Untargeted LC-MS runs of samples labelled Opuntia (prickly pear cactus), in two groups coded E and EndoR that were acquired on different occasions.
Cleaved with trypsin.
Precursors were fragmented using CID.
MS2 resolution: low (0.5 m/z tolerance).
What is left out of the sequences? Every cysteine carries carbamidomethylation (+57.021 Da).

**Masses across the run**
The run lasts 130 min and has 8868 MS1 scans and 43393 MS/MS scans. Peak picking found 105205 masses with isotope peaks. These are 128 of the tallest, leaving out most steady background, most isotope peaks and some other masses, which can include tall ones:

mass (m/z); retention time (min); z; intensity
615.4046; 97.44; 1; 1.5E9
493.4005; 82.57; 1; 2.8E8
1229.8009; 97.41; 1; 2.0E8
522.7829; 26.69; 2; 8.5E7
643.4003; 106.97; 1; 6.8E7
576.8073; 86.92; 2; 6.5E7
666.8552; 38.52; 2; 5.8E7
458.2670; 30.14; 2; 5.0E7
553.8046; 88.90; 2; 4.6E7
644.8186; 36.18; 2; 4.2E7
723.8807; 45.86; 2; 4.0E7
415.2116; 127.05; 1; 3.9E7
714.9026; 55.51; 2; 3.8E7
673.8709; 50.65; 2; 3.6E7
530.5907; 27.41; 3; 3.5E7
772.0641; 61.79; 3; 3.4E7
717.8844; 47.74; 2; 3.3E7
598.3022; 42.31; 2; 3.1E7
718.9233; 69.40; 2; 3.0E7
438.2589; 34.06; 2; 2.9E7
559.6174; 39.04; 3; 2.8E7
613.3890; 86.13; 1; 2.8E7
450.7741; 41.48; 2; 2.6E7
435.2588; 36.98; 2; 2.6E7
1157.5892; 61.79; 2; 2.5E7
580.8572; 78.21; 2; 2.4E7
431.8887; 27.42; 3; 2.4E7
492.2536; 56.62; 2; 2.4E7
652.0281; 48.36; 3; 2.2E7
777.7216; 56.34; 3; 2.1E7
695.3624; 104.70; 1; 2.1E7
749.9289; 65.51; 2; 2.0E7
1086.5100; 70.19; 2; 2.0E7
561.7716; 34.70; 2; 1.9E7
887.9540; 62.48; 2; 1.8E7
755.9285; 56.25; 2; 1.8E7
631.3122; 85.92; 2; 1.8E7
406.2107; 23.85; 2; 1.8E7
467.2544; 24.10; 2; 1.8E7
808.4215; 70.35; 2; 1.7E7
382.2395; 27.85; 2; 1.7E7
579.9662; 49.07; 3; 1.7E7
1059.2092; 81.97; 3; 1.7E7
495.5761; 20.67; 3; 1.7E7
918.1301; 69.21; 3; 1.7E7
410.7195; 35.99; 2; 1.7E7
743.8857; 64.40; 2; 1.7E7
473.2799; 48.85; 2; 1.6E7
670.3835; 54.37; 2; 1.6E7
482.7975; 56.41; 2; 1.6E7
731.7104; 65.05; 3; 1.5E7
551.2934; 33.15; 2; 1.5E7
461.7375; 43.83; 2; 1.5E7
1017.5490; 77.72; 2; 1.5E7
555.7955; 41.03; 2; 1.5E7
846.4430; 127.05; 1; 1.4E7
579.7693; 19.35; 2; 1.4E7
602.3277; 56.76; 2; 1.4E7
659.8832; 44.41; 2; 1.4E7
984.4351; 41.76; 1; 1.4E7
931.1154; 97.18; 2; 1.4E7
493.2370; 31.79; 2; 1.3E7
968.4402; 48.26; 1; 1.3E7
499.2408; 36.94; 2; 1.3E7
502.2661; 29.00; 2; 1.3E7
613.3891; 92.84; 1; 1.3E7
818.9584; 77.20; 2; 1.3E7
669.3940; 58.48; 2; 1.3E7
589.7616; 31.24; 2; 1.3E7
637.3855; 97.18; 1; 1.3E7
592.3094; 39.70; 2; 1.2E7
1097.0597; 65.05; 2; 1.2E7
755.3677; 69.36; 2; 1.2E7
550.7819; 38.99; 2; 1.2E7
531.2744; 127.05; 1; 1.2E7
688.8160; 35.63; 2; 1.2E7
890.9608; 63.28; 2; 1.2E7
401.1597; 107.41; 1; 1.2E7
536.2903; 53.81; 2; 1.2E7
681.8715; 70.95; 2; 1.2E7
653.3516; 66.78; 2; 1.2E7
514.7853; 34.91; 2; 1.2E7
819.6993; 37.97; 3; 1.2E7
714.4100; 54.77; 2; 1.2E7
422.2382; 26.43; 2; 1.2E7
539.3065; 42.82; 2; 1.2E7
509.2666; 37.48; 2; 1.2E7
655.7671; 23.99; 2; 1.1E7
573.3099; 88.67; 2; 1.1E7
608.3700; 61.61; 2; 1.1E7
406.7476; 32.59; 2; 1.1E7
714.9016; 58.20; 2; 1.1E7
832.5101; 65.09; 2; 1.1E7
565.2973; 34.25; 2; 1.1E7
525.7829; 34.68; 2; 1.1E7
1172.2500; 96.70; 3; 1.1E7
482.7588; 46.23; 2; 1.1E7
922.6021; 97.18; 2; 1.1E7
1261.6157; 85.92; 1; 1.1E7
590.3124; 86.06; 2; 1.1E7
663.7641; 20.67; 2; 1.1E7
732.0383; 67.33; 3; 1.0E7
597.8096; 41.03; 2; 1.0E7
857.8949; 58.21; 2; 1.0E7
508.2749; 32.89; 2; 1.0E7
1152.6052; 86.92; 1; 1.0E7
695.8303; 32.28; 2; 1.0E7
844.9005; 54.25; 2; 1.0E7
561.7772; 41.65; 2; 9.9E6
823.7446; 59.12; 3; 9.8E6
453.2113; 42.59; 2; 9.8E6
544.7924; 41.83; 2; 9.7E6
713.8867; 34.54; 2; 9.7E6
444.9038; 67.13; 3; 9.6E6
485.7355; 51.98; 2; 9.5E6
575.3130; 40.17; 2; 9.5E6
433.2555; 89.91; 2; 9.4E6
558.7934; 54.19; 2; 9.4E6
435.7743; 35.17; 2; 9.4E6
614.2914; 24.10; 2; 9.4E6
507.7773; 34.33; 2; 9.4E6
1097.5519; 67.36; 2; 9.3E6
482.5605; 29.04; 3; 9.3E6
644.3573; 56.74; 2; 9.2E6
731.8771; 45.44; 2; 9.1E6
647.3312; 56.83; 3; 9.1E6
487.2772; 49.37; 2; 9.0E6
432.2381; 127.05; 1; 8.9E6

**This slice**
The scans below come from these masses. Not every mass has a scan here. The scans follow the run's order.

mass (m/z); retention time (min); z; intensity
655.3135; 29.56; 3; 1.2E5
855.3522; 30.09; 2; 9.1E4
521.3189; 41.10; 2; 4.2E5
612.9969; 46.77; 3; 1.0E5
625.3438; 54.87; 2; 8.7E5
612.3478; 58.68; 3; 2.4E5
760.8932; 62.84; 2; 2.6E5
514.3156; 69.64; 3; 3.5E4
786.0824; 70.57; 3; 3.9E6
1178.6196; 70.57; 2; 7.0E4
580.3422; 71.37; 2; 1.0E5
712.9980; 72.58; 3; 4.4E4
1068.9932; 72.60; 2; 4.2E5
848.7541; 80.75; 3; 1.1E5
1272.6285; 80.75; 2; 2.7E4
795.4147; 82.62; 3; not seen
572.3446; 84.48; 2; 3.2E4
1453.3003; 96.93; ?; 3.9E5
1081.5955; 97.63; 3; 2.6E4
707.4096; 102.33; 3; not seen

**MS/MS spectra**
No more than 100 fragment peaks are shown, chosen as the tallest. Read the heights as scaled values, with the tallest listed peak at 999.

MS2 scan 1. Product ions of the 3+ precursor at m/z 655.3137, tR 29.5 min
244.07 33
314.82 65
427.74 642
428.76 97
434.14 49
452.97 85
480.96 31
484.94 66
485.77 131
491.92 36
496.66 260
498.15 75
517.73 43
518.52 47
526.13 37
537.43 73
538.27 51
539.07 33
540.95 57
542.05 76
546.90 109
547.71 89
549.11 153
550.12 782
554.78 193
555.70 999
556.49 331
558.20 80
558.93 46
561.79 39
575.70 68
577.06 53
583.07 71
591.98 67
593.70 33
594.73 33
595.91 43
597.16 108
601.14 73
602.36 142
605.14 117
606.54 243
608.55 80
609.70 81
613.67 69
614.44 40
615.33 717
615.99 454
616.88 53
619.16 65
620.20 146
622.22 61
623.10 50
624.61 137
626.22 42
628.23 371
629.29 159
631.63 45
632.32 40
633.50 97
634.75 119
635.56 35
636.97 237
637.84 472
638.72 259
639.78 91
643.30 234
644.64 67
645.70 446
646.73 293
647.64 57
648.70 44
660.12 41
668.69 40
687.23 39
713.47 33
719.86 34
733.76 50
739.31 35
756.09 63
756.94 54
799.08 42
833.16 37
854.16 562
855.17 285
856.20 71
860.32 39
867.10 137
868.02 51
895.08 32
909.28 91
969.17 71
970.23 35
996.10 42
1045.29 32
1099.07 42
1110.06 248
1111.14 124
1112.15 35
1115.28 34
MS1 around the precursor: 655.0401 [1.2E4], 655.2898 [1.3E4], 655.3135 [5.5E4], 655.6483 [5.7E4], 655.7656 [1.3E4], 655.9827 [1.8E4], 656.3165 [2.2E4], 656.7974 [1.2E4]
Interpreted peaks: y6 at 628.23; y8 at 854.16; y8++ at 427.74; y9 at 969.17; y10++ at 549.11; y11++ at 613.67; b4 at 452.97; b5 at 550.12; b6 at 636.97; b8 at 867.10; b10 at 1110.06; b10++ at 555.70; b17++ at 909.28; y6 iso1 at 629.29; y8 iso1 at 855.17; b8 iso1 at 868.02; y9 iso1 at 970.23; b10 iso1 at 1111.14
Assignment: ISHDPSTEQDPEPVDAVK (0.99)

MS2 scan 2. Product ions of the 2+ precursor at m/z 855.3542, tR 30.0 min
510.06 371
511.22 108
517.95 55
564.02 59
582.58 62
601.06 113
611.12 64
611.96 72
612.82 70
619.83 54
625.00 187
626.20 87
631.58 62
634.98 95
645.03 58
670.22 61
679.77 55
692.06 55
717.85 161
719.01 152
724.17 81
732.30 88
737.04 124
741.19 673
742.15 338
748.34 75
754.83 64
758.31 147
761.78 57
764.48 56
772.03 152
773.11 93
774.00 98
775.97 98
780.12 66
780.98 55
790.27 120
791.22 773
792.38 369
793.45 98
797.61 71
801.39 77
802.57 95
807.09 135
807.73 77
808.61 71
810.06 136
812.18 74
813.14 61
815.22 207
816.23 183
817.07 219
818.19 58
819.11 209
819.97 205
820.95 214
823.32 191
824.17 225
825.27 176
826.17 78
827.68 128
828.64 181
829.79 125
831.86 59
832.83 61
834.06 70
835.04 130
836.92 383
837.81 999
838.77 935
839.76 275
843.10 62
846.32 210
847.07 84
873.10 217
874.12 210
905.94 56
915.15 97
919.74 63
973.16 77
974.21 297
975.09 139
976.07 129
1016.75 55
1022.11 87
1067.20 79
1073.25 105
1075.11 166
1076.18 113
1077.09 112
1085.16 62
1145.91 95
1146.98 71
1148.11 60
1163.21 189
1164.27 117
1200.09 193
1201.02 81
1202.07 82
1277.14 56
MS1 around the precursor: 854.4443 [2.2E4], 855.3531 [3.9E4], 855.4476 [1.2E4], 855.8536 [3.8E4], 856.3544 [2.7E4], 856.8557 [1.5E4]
Interpreted peaks: y5 at 510.06; y6 at 625.00; y7 at 772.03; y8 at 873.10; y9 at 974.21; y10 at 1075.11; y14++ at 741.19; b5 at 564.02; b6 at 634.98; b8 at 836.92; b10 at 1085.16; b11 at 1200.09; b8-H2O at 819.11; b10-H2O at 1067.20; precursor-H2O++ at 846.32; y5 iso1 at 511.22; y6 iso1 at 626.20; y7 iso1 at 773.11; y9 iso1 at 975.09; y10 iso1 at 1076.18; b11 iso1 at 1201.02
Assignment: VEYGDATTTM(ox)DPADAH (0.99)

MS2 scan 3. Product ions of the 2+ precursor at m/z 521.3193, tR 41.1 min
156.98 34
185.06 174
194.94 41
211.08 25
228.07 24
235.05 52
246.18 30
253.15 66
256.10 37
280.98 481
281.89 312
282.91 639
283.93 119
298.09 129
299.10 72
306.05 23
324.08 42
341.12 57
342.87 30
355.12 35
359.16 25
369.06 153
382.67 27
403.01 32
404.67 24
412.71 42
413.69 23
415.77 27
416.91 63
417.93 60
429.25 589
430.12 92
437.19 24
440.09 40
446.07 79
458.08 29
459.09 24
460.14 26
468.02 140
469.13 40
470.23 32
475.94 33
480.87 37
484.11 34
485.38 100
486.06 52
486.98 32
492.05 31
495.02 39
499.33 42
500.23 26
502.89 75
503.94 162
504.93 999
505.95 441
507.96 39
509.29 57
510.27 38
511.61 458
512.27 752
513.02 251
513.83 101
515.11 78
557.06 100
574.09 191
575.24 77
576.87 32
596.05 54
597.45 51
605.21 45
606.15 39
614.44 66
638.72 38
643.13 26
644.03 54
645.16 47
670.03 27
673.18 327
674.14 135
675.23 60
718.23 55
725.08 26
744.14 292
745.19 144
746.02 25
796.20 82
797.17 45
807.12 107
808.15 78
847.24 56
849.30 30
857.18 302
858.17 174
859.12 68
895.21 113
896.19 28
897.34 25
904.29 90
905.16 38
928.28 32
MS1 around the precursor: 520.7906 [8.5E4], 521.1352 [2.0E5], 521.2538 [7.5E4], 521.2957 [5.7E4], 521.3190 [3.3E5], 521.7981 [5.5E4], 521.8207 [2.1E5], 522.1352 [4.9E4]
Interpreted peaks: y4 at 446.07; y5 at 574.09; y6 at 673.18; y7 at 744.14; y8 at 857.18; y8++ at 429.25; y9 at 928.28; b2 at 185.06; b3 at 298.09; b4 at 369.06; b5 at 468.02; b6 at 596.05; b7 at 725.08; b8 at 796.20; b9 at 895.21; y5-NH3 at 557.06; a2 at 156.98; a4 at 341.12; precursor-H2O++ at 512.27; b5 iso1 at 469.13; y5 iso1 at 575.24; y6 iso1 at 674.14; y7 iso1 at 745.19; b8 iso1 at 797.17; y8 iso1 at 858.17; b9 iso1 at 896.19
Assignment: LALAVQEAVK (0.99)

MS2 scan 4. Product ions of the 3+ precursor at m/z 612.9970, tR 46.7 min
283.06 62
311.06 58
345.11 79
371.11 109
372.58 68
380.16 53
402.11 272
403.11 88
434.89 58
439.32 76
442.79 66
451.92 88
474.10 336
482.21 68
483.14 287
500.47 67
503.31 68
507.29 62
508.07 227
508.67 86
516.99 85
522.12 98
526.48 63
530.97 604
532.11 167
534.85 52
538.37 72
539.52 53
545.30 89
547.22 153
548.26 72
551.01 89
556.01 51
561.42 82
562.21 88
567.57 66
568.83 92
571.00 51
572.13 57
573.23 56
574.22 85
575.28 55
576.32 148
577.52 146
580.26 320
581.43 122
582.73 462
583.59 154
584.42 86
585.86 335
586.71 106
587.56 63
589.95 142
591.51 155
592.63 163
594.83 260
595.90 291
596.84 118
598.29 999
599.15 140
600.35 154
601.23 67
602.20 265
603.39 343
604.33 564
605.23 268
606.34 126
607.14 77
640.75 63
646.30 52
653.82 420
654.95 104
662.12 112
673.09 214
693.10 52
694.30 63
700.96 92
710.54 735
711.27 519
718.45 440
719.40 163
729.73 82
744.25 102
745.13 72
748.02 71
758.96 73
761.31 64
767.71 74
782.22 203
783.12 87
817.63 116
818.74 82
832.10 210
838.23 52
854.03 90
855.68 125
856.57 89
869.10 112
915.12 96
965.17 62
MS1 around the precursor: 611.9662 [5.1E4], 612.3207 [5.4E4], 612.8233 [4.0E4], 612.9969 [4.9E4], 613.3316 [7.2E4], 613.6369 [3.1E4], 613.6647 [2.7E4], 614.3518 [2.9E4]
Interpreted peaks: y3 at 345.11; y4 at 402.11; y5 at 530.97; y7 at 673.09; y8 at 744.25; b9++ at 483.14; b10++ at 547.22; b11++ at 582.73; b13++ at 653.82; b14++ at 718.45; b16++ at 782.22; b17++ at 832.10; b9-H2O++ at 474.10; y6 or y12++ at 602.20; y4 iso1 at 403.11; y5 iso1 at 532.11
Assignment: IAHLQAM(ox)LAQAAAEGAVR (0.99)

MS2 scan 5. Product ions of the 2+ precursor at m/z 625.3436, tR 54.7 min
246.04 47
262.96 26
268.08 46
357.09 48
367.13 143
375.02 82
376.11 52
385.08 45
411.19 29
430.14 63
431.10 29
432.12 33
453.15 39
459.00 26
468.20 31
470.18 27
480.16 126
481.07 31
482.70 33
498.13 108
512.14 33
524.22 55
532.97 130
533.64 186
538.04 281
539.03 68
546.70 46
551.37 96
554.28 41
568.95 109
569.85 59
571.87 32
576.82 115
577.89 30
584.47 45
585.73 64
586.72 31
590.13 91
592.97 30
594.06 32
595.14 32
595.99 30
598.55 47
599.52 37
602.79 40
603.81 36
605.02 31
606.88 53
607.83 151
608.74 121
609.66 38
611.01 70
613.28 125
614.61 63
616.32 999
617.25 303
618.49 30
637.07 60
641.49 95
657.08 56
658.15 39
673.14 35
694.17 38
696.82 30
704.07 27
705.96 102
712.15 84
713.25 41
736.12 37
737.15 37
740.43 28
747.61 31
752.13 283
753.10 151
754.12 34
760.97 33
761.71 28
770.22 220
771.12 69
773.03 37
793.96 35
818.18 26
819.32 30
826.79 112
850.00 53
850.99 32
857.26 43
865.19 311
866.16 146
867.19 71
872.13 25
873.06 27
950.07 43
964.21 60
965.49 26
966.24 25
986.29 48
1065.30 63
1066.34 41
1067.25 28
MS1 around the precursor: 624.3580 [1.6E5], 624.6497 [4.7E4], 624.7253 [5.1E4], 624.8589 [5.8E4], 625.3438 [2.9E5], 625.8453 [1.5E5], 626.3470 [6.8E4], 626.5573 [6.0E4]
Interpreted peaks: y2 at 246.04; y3 at 375.02; y4 at 538.04; y5 at 637.07; y6 at 752.13; y7 at 865.19; y9 at 1065.30; y9++ at 533.64; y10++ at 568.95; b4 at 385.08; b5 at 498.13; b6 at 613.28; b7 at 712.15; b4-H2O at 367.13; b5-H2O at 480.16; b6-H2O at 595.14; b8-H2O at 857.26; b9-H2O at 986.29; precursor-H2O++ at 616.32; b5-H2O iso1 at 481.07; y4 iso1 at 539.03; b7 iso1 at 713.25; y6 iso1 at 753.10; y7 iso1 at 866.16; y9 iso1 at 1066.34
Assignment: LATVLDVYEAR (0.99)

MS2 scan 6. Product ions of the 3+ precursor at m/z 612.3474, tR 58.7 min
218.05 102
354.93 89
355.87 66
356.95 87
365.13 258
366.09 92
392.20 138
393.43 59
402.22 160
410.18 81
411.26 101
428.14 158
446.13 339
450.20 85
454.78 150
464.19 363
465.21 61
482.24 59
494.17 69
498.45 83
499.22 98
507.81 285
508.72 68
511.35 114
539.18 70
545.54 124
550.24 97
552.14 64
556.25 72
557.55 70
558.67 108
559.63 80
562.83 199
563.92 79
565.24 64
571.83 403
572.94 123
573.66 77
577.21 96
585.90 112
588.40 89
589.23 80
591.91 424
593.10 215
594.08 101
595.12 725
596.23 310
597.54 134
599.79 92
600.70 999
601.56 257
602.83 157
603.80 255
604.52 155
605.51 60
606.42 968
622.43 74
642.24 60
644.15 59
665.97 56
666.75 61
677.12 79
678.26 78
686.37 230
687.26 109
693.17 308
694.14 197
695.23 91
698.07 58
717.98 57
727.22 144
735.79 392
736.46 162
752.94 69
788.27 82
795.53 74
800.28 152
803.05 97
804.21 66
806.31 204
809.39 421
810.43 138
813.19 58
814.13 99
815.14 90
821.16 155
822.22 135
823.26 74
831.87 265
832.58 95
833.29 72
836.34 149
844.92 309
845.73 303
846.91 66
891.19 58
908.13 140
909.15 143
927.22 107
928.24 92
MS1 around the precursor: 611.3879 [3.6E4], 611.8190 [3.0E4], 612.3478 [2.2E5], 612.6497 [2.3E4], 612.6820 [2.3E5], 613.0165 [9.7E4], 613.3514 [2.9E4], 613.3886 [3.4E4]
Interpreted peaks: y2 at 218.05; y3 at 365.13; y4 at 464.19; y6 at 693.17; y7 at 821.16; y8++ at 454.78; y9++ at 511.35; b6 at 642.24; b10++ at 507.81; b11++ at 571.83; b12++ at 622.43; b13++ at 686.37; b14++ at 735.79; b15++ at 809.39; b16++ at 844.92; y4-H2O at 446.13; precursor-H2O+++ at 606.42; y3 iso1 at 366.09; y4 iso1 at 465.21
Assignment: KLLSSLGDLSQTQVFAK (0.99)

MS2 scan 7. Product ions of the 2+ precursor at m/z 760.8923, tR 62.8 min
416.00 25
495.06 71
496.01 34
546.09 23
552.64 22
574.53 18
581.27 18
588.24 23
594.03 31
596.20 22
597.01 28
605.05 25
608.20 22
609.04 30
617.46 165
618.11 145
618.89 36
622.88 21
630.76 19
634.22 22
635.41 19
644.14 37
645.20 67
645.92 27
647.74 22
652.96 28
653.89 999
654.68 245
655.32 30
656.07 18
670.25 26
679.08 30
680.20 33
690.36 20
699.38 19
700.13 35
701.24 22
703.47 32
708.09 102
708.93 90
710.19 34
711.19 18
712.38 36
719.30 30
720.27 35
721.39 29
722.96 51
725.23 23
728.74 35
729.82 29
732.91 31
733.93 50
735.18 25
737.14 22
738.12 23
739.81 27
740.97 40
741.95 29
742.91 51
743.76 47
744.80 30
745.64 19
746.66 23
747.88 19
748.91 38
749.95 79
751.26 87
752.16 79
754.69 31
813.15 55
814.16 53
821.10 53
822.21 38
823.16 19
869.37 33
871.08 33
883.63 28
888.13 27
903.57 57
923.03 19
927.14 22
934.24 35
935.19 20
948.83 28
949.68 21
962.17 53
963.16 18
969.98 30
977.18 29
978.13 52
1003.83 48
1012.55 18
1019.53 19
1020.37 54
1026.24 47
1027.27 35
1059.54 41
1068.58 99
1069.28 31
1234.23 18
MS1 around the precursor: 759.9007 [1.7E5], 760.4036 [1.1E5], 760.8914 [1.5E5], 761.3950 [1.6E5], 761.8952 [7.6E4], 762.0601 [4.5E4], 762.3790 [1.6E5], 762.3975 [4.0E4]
Interpreted peaks: y4 at 495.06; y5 at 594.03; y6 at 708.09; y7 at 821.10; y8 at 934.24; y11++ at 653.89; b6 at 700.13; b7 at 813.15; b8 at 927.14; b9 at 1026.24; y8 iso1 at 935.19; b9 iso1 at 1027.27
Assignment: DVPFQLINVNM(ox)SK (0.98)

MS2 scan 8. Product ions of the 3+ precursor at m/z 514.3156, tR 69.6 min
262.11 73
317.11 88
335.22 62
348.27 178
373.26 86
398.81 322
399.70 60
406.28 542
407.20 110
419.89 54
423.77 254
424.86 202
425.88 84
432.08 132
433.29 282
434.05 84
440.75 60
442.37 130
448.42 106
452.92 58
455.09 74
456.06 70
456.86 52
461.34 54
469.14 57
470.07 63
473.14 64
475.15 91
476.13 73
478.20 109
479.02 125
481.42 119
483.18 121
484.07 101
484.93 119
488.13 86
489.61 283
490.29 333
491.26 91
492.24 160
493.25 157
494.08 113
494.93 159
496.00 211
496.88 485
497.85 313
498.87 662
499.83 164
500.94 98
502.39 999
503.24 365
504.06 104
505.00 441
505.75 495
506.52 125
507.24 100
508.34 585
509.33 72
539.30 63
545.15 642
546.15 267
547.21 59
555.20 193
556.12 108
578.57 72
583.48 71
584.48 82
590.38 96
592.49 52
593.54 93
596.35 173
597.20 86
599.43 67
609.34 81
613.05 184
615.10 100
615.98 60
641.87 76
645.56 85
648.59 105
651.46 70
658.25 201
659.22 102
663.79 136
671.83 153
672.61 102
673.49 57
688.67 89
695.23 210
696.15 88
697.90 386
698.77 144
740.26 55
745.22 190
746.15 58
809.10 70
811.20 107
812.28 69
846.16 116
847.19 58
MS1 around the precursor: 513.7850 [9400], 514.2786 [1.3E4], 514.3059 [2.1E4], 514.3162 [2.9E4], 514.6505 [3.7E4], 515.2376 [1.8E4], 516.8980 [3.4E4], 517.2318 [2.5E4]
Interpreted peaks: y3 at 317.11; y4 at 432.08; y5 at 545.15; y6 at 658.25; y7 at 745.22; y7++ at 373.26; y8++ at 423.77; y9++ at 473.14; b6 at 596.35; b7 at 695.23; b7++ at 348.27; b8++ at 398.81; b9++ at 442.37; b10++ at 498.87; b11++ at 555.20; b12++ at 613.05; b14++ at 697.90; precursor-H2O+++ at 508.34; y5 iso1 at 546.15; b6 iso1 at 597.20; y6 iso1 at 659.22; b7 iso1 at 696.15; y7 iso1 at 746.15
Assignment: KVPLSAVTSIIDGLK (0.99)

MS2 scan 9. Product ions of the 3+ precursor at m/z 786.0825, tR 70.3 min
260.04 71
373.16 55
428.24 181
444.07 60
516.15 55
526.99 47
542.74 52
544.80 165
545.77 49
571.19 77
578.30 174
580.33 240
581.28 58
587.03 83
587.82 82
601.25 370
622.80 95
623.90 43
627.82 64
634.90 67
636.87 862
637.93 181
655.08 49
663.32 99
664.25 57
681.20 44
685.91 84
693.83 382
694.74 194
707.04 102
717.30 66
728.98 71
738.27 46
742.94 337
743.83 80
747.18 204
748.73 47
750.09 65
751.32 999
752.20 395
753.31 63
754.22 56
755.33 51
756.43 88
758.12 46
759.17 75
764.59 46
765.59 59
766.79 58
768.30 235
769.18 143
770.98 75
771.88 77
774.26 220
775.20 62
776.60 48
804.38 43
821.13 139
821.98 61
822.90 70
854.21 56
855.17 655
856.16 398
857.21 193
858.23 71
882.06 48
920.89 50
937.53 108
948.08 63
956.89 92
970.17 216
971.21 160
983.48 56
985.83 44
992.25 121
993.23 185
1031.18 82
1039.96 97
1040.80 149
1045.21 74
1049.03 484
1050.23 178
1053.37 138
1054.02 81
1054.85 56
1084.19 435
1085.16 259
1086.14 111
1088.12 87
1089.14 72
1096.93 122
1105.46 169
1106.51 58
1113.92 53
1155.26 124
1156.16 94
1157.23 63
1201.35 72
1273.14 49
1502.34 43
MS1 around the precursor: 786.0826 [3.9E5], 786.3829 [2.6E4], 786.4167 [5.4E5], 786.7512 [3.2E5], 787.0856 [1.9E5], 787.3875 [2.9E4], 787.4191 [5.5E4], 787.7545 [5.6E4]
Interpreted peaks: y2 at 260.04; y3 at 373.16; y4 at 444.07; y7 at 758.12; y8 at 855.17; y8++ at 428.24; y9 at 970.17; y10 at 1084.19; y11 at 1155.26; y11++ at 578.30; y13++ at 663.32; y15++ at 768.30; y21++ at 1053.37; b8 at 821.13; b10 at 1031.18; b10++ at 516.15; b11 at 1088.12; b11++ at 544.80; b12 at 1201.35; b12++ at 601.25; b13++ at 636.87; b14++ at 693.83; b15++ at 751.32; b19++ at 956.89; b20++ at 992.25; b21++ at 1049.03; b22++ at 1105.46; b21-H2O++ at 1039.96; b8 iso1 at 821.98; y8 iso1 at 856.16; y9 iso1 at 971.21; y10 iso1 at 1085.16; b11 iso1 at 1089.14; y11 iso1 at 1156.16
Assignment: LHPGGPFDPLGLANDPDQAAILK (0.99)

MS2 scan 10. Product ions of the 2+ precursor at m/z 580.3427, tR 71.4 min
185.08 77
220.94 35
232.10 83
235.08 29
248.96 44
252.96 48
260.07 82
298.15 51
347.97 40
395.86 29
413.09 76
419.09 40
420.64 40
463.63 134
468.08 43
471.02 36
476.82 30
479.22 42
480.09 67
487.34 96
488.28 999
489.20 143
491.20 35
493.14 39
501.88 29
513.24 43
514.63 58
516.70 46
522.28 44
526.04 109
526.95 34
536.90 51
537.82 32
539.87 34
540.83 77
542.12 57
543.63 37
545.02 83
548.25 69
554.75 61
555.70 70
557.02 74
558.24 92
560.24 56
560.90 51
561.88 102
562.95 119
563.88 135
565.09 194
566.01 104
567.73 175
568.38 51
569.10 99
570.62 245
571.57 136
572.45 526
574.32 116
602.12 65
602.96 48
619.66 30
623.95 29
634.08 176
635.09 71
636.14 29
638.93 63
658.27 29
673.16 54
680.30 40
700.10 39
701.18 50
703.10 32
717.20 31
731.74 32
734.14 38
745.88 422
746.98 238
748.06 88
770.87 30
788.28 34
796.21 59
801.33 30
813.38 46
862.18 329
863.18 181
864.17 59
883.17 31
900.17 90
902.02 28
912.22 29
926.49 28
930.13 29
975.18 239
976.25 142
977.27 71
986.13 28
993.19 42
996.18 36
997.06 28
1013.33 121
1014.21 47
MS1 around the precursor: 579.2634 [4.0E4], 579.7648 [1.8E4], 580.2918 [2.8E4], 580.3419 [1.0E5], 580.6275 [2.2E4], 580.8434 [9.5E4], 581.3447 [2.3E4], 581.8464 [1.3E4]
Interpreted peaks: y2 at 260.07; y5 at 634.08; y7 at 862.18; y8 at 975.18; y8++ at 488.28; b4 at 413.09; b5 at 526.04; b6 at 673.16; b8 at 900.17; b9 at 1013.33; b8-NH3 at 883.17; b5 iso1 at 526.95; y5 iso1 at 635.09; y7 iso1 at 863.18; y8 iso1 at 976.25; b9 iso1 at 1014.21
Assignment: ALLDIM(ox)NILK (0.99)

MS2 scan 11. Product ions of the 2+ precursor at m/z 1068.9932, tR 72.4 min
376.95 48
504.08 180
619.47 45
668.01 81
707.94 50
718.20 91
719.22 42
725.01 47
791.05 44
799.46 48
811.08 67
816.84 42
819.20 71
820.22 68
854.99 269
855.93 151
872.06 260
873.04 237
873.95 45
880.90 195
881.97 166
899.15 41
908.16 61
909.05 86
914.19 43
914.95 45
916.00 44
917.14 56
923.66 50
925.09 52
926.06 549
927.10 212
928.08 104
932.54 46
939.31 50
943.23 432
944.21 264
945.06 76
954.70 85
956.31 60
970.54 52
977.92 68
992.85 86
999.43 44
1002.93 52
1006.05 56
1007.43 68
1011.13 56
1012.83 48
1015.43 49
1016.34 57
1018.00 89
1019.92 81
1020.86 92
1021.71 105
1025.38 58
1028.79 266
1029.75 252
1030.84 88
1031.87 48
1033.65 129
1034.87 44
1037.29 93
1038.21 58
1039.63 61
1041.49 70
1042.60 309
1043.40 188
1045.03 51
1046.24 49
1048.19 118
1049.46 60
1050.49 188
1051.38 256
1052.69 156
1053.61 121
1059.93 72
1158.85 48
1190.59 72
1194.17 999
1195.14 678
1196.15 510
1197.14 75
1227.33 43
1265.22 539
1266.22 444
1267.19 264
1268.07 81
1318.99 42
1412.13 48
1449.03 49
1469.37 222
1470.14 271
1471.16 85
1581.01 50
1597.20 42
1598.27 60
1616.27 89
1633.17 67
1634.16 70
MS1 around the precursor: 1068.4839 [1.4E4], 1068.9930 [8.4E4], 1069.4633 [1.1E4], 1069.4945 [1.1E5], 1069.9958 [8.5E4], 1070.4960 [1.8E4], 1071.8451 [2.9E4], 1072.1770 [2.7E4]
Interpreted peaks: y4 at 504.08; y6 at 718.20; y7 at 819.20; y10 at 1194.17; y11 at 1265.22; y13 at 1469.37; y15++ at 880.90; b3 at 376.95; b5 at 668.01; b6 at 725.01; b7 at 872.06; b8 at 943.23; b6-NH3 at 707.94; b7-NH3 at 854.99; b8-H2O at 925.09; b8-NH3 at 926.06; y6 iso1 at 719.22; b7-NH3 iso1 at 855.93; b8-NH3 iso1 at 927.10; b8 iso1 at 944.21; y10 iso1 at 1195.14; y11 iso1 at 1266.22
Assignment: DNFYQGFAPDYTTIDLEK (0.99)

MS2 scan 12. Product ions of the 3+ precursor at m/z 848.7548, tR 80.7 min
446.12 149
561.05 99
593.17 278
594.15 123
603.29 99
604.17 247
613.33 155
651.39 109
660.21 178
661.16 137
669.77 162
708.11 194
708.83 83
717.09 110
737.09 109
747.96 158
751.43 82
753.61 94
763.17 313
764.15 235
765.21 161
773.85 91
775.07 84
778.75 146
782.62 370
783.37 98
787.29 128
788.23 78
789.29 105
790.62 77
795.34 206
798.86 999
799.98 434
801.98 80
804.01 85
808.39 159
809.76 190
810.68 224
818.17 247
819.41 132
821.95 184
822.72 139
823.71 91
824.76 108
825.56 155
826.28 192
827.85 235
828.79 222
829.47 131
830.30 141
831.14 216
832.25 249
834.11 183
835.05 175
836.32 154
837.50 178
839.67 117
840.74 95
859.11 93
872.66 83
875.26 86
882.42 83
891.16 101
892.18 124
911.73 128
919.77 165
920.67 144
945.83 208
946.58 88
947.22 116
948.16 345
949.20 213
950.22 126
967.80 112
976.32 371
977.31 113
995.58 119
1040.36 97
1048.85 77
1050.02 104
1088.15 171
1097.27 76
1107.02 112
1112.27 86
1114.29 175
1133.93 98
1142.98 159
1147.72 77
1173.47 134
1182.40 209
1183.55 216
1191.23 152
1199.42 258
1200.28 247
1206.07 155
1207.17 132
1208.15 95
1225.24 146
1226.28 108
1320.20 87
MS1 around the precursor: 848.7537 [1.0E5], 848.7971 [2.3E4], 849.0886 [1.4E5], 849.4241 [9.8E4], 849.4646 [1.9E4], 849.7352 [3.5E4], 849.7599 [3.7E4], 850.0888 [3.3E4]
Interpreted peaks: y4 at 446.12; y5 at 593.17; y7 at 763.17; y9 at 948.16; y12++ at 669.77; y14++ at 747.96; b5 at 561.05; b6 at 708.11; b8 at 892.18; b13++ at 660.21; b15++ at 798.86; b18++ at 919.77; b19++ at 976.32; b20++ at 1050.02; b22++ at 1142.98; y17++ or b8-NH3 at 875.26; y8 or b17++ at 891.16; b23++ or y23++ at 1199.42; y5 iso1 at 594.15; y9 iso1 at 949.20
Assignment: FGNIEM(ox)SPSAGVLNYGQGLFEGLK (0.99)

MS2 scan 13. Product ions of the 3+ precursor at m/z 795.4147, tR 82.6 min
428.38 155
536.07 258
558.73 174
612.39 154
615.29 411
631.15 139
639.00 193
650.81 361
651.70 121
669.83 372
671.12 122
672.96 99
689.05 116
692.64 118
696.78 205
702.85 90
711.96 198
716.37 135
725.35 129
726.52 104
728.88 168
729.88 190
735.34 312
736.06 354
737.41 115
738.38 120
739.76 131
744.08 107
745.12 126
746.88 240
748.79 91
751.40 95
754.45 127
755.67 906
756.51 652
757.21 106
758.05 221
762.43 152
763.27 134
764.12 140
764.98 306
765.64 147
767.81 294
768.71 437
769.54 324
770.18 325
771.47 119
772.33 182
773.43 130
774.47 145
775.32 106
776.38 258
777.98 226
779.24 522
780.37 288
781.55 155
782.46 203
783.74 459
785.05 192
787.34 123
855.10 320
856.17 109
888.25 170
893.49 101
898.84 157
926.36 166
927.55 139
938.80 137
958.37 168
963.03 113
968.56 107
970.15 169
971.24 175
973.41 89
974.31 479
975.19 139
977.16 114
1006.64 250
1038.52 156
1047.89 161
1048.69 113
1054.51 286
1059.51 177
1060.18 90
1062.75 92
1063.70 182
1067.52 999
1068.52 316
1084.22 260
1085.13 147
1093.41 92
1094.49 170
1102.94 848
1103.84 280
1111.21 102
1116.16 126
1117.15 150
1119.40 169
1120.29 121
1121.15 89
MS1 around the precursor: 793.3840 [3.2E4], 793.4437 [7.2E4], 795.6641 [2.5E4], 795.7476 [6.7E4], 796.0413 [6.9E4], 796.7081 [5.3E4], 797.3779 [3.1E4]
Against scan 9, the neutral mass is about 28.00 Da heavier. The peaks in common include scan 9's y15++. Moved by the same mass, divided by the ion's charge: that scan's b10 to 1059.51, b12++ to 615.29, b13++ to 650.81, b15++ to 765.64, b19++ to 971.24.
Interpreted peaks: y15++ at 768.71; b10 at 1059.51; b12++ at 615.29; b13++ at 650.81; b15++ at 765.64; b19++ at 971.24; b20++ at 1006.64
Assignment: (fo)-LHPGGPFDPLGLANDPDQAAILK (0.75)

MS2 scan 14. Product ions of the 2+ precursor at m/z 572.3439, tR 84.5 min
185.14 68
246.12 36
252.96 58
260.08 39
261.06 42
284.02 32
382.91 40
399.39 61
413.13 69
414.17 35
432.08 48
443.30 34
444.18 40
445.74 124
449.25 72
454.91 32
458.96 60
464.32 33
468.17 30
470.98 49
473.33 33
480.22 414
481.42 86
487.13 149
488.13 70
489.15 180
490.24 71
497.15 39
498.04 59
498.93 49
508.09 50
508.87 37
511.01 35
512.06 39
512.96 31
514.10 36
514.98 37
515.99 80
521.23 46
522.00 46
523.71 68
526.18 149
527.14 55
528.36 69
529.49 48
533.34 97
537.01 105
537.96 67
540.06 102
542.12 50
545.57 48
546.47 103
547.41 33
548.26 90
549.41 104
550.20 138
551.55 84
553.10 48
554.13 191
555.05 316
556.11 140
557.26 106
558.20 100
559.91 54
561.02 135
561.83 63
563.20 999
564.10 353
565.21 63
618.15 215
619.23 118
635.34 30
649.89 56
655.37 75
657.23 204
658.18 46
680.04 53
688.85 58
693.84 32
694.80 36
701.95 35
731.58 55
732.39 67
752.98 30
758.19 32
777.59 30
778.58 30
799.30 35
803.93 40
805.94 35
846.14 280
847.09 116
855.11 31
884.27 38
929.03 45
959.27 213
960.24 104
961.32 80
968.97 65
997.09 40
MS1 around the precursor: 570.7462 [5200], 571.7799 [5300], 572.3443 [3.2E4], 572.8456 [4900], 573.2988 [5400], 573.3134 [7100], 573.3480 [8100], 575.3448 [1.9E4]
Against scan 10, this peptide measures about 16.00 Da lighter. Recurring here: that scan's b4, b5 and y2. Shifted by that mass, divided by the ion's charge: that scan's b6 to 657.23, b8 to 884.27, y5 to 618.15, y8 to 959.27, y8++ to 480.22.
Interpreted peaks: y2 at 260.08; y4 at 487.13; y5 at 618.15; y8 at 959.27; y8++ at 480.22; b4 at 413.13; b5 at 526.18; b6 at 657.23; b8 at 884.27; b5-H2O at 508.09; precursor-H2O++ at 563.20; b5 iso1 at 527.14; b6 iso1 at 658.18; y8 iso1 at 960.24
Assignment: ALLDIMNILK (0.99)

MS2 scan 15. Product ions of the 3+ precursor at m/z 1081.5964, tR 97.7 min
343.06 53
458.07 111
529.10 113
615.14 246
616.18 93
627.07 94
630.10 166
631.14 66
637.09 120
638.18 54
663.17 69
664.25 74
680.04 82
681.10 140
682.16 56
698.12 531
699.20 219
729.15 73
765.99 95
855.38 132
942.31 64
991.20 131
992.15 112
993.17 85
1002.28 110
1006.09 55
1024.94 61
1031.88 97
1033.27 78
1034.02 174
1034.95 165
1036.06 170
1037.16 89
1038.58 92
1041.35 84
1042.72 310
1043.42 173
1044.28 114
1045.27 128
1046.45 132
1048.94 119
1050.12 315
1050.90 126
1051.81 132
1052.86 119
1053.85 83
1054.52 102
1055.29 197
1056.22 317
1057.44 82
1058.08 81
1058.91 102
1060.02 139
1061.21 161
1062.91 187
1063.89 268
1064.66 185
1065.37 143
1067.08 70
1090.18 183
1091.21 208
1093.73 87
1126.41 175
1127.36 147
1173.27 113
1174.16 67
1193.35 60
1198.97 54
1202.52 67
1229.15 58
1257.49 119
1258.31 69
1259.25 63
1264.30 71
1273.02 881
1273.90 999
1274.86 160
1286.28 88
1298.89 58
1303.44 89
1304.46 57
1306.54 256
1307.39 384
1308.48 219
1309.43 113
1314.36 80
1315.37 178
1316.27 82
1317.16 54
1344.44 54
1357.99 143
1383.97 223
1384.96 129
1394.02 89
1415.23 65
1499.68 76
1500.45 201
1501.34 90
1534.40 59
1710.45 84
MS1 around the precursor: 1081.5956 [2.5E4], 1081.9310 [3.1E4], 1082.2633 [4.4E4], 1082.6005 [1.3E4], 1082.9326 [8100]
Interpreted peaks: y3 at 343.06; y4 at 458.07; y5 at 529.10; y6 at 630.10; y7 at 729.15; y11 at 1173.27; y16++ at 855.38; y21++ at 1126.41; y24++ at 1273.02; y26++ at 1344.44; b6 at 627.07; b7 at 698.12; b10 at 991.20; b24++ at 1257.49; b25++ at 1307.39; b26++ at 1357.99; b29++ at 1500.45; b7-NH3 at 681.10; b23-H2O++ at 1198.97; y6 iso1 at 631.14; b7-NH3 iso1 at 682.16; b7 iso1 at 699.20; y11 iso1 at 1174.16
Assignment: QSQVLAAPPVVPFAQPVVQLSEEVVTADVPK (0.90)

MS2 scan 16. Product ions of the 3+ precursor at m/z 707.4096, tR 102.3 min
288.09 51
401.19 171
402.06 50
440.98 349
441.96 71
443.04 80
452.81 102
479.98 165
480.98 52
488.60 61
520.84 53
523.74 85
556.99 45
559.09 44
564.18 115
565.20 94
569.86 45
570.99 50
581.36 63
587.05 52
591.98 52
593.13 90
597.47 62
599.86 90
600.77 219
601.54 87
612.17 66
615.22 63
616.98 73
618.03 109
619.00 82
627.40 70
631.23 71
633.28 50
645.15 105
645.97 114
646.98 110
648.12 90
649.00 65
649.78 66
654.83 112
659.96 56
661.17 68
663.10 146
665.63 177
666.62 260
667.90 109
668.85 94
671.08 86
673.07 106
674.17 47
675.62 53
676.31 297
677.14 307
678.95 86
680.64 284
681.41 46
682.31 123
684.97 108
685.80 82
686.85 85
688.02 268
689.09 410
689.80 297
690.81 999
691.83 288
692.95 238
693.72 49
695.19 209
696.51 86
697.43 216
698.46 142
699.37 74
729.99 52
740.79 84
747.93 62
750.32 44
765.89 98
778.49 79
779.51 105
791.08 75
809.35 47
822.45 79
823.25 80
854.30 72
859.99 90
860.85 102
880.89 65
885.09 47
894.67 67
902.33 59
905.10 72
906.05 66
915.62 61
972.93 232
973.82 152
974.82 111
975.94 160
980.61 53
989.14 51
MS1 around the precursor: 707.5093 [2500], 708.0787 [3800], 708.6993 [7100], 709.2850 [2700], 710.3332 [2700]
Interpreted peaks: y2 at 288.09; y3 at 401.19; y4 at 564.18; y10++ at 581.36; b9 at 902.33; y3 iso1 at 402.06
Assignment: ALFESAALVGASVLQVYLLR (0.99)

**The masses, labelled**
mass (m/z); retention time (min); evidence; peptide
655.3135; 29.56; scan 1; ISHDPSTEQDPEPVDAVK
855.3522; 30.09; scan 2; VEYGDATTTM(ox)DPADAH
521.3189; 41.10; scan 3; LALAVQEAVK
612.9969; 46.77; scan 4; IAHLQAM(ox)LAQAAAEGAVR
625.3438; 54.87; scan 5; LATVLDVYEAR
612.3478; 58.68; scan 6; KLLSSLGDLSQTQVFAK
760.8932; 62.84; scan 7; DVPFQLINVNM(ox)SK
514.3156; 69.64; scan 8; KVPLSAVTSIIDGLK
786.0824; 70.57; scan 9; LHPGGPFDPLGLANDPDQAAILK
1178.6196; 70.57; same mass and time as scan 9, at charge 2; LHPGGPFDPLGLANDPDQAAILK
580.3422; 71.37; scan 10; ALLDIM(ox)NILK
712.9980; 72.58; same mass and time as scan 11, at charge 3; DNFYQGFAPDYTTIDLEK
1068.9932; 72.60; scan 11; DNFYQGFAPDYTTIDLEK
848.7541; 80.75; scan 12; FGNIEM(ox)SPSAGVLNYGQGLFEGLK
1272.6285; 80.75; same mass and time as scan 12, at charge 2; FGNIEM(ox)SPSAGVLNYGQGLFEGLK
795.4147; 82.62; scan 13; (fo)-LHPGGPFDPLGLANDPDQAAILK (uncertain)
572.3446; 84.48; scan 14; ALLDIMNILK
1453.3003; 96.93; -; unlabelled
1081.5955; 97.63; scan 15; QSQVLAAPPVVPFAQPVVQLSEEVVTADVPK
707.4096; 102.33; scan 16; ALFESAALVGASVLQVYLLR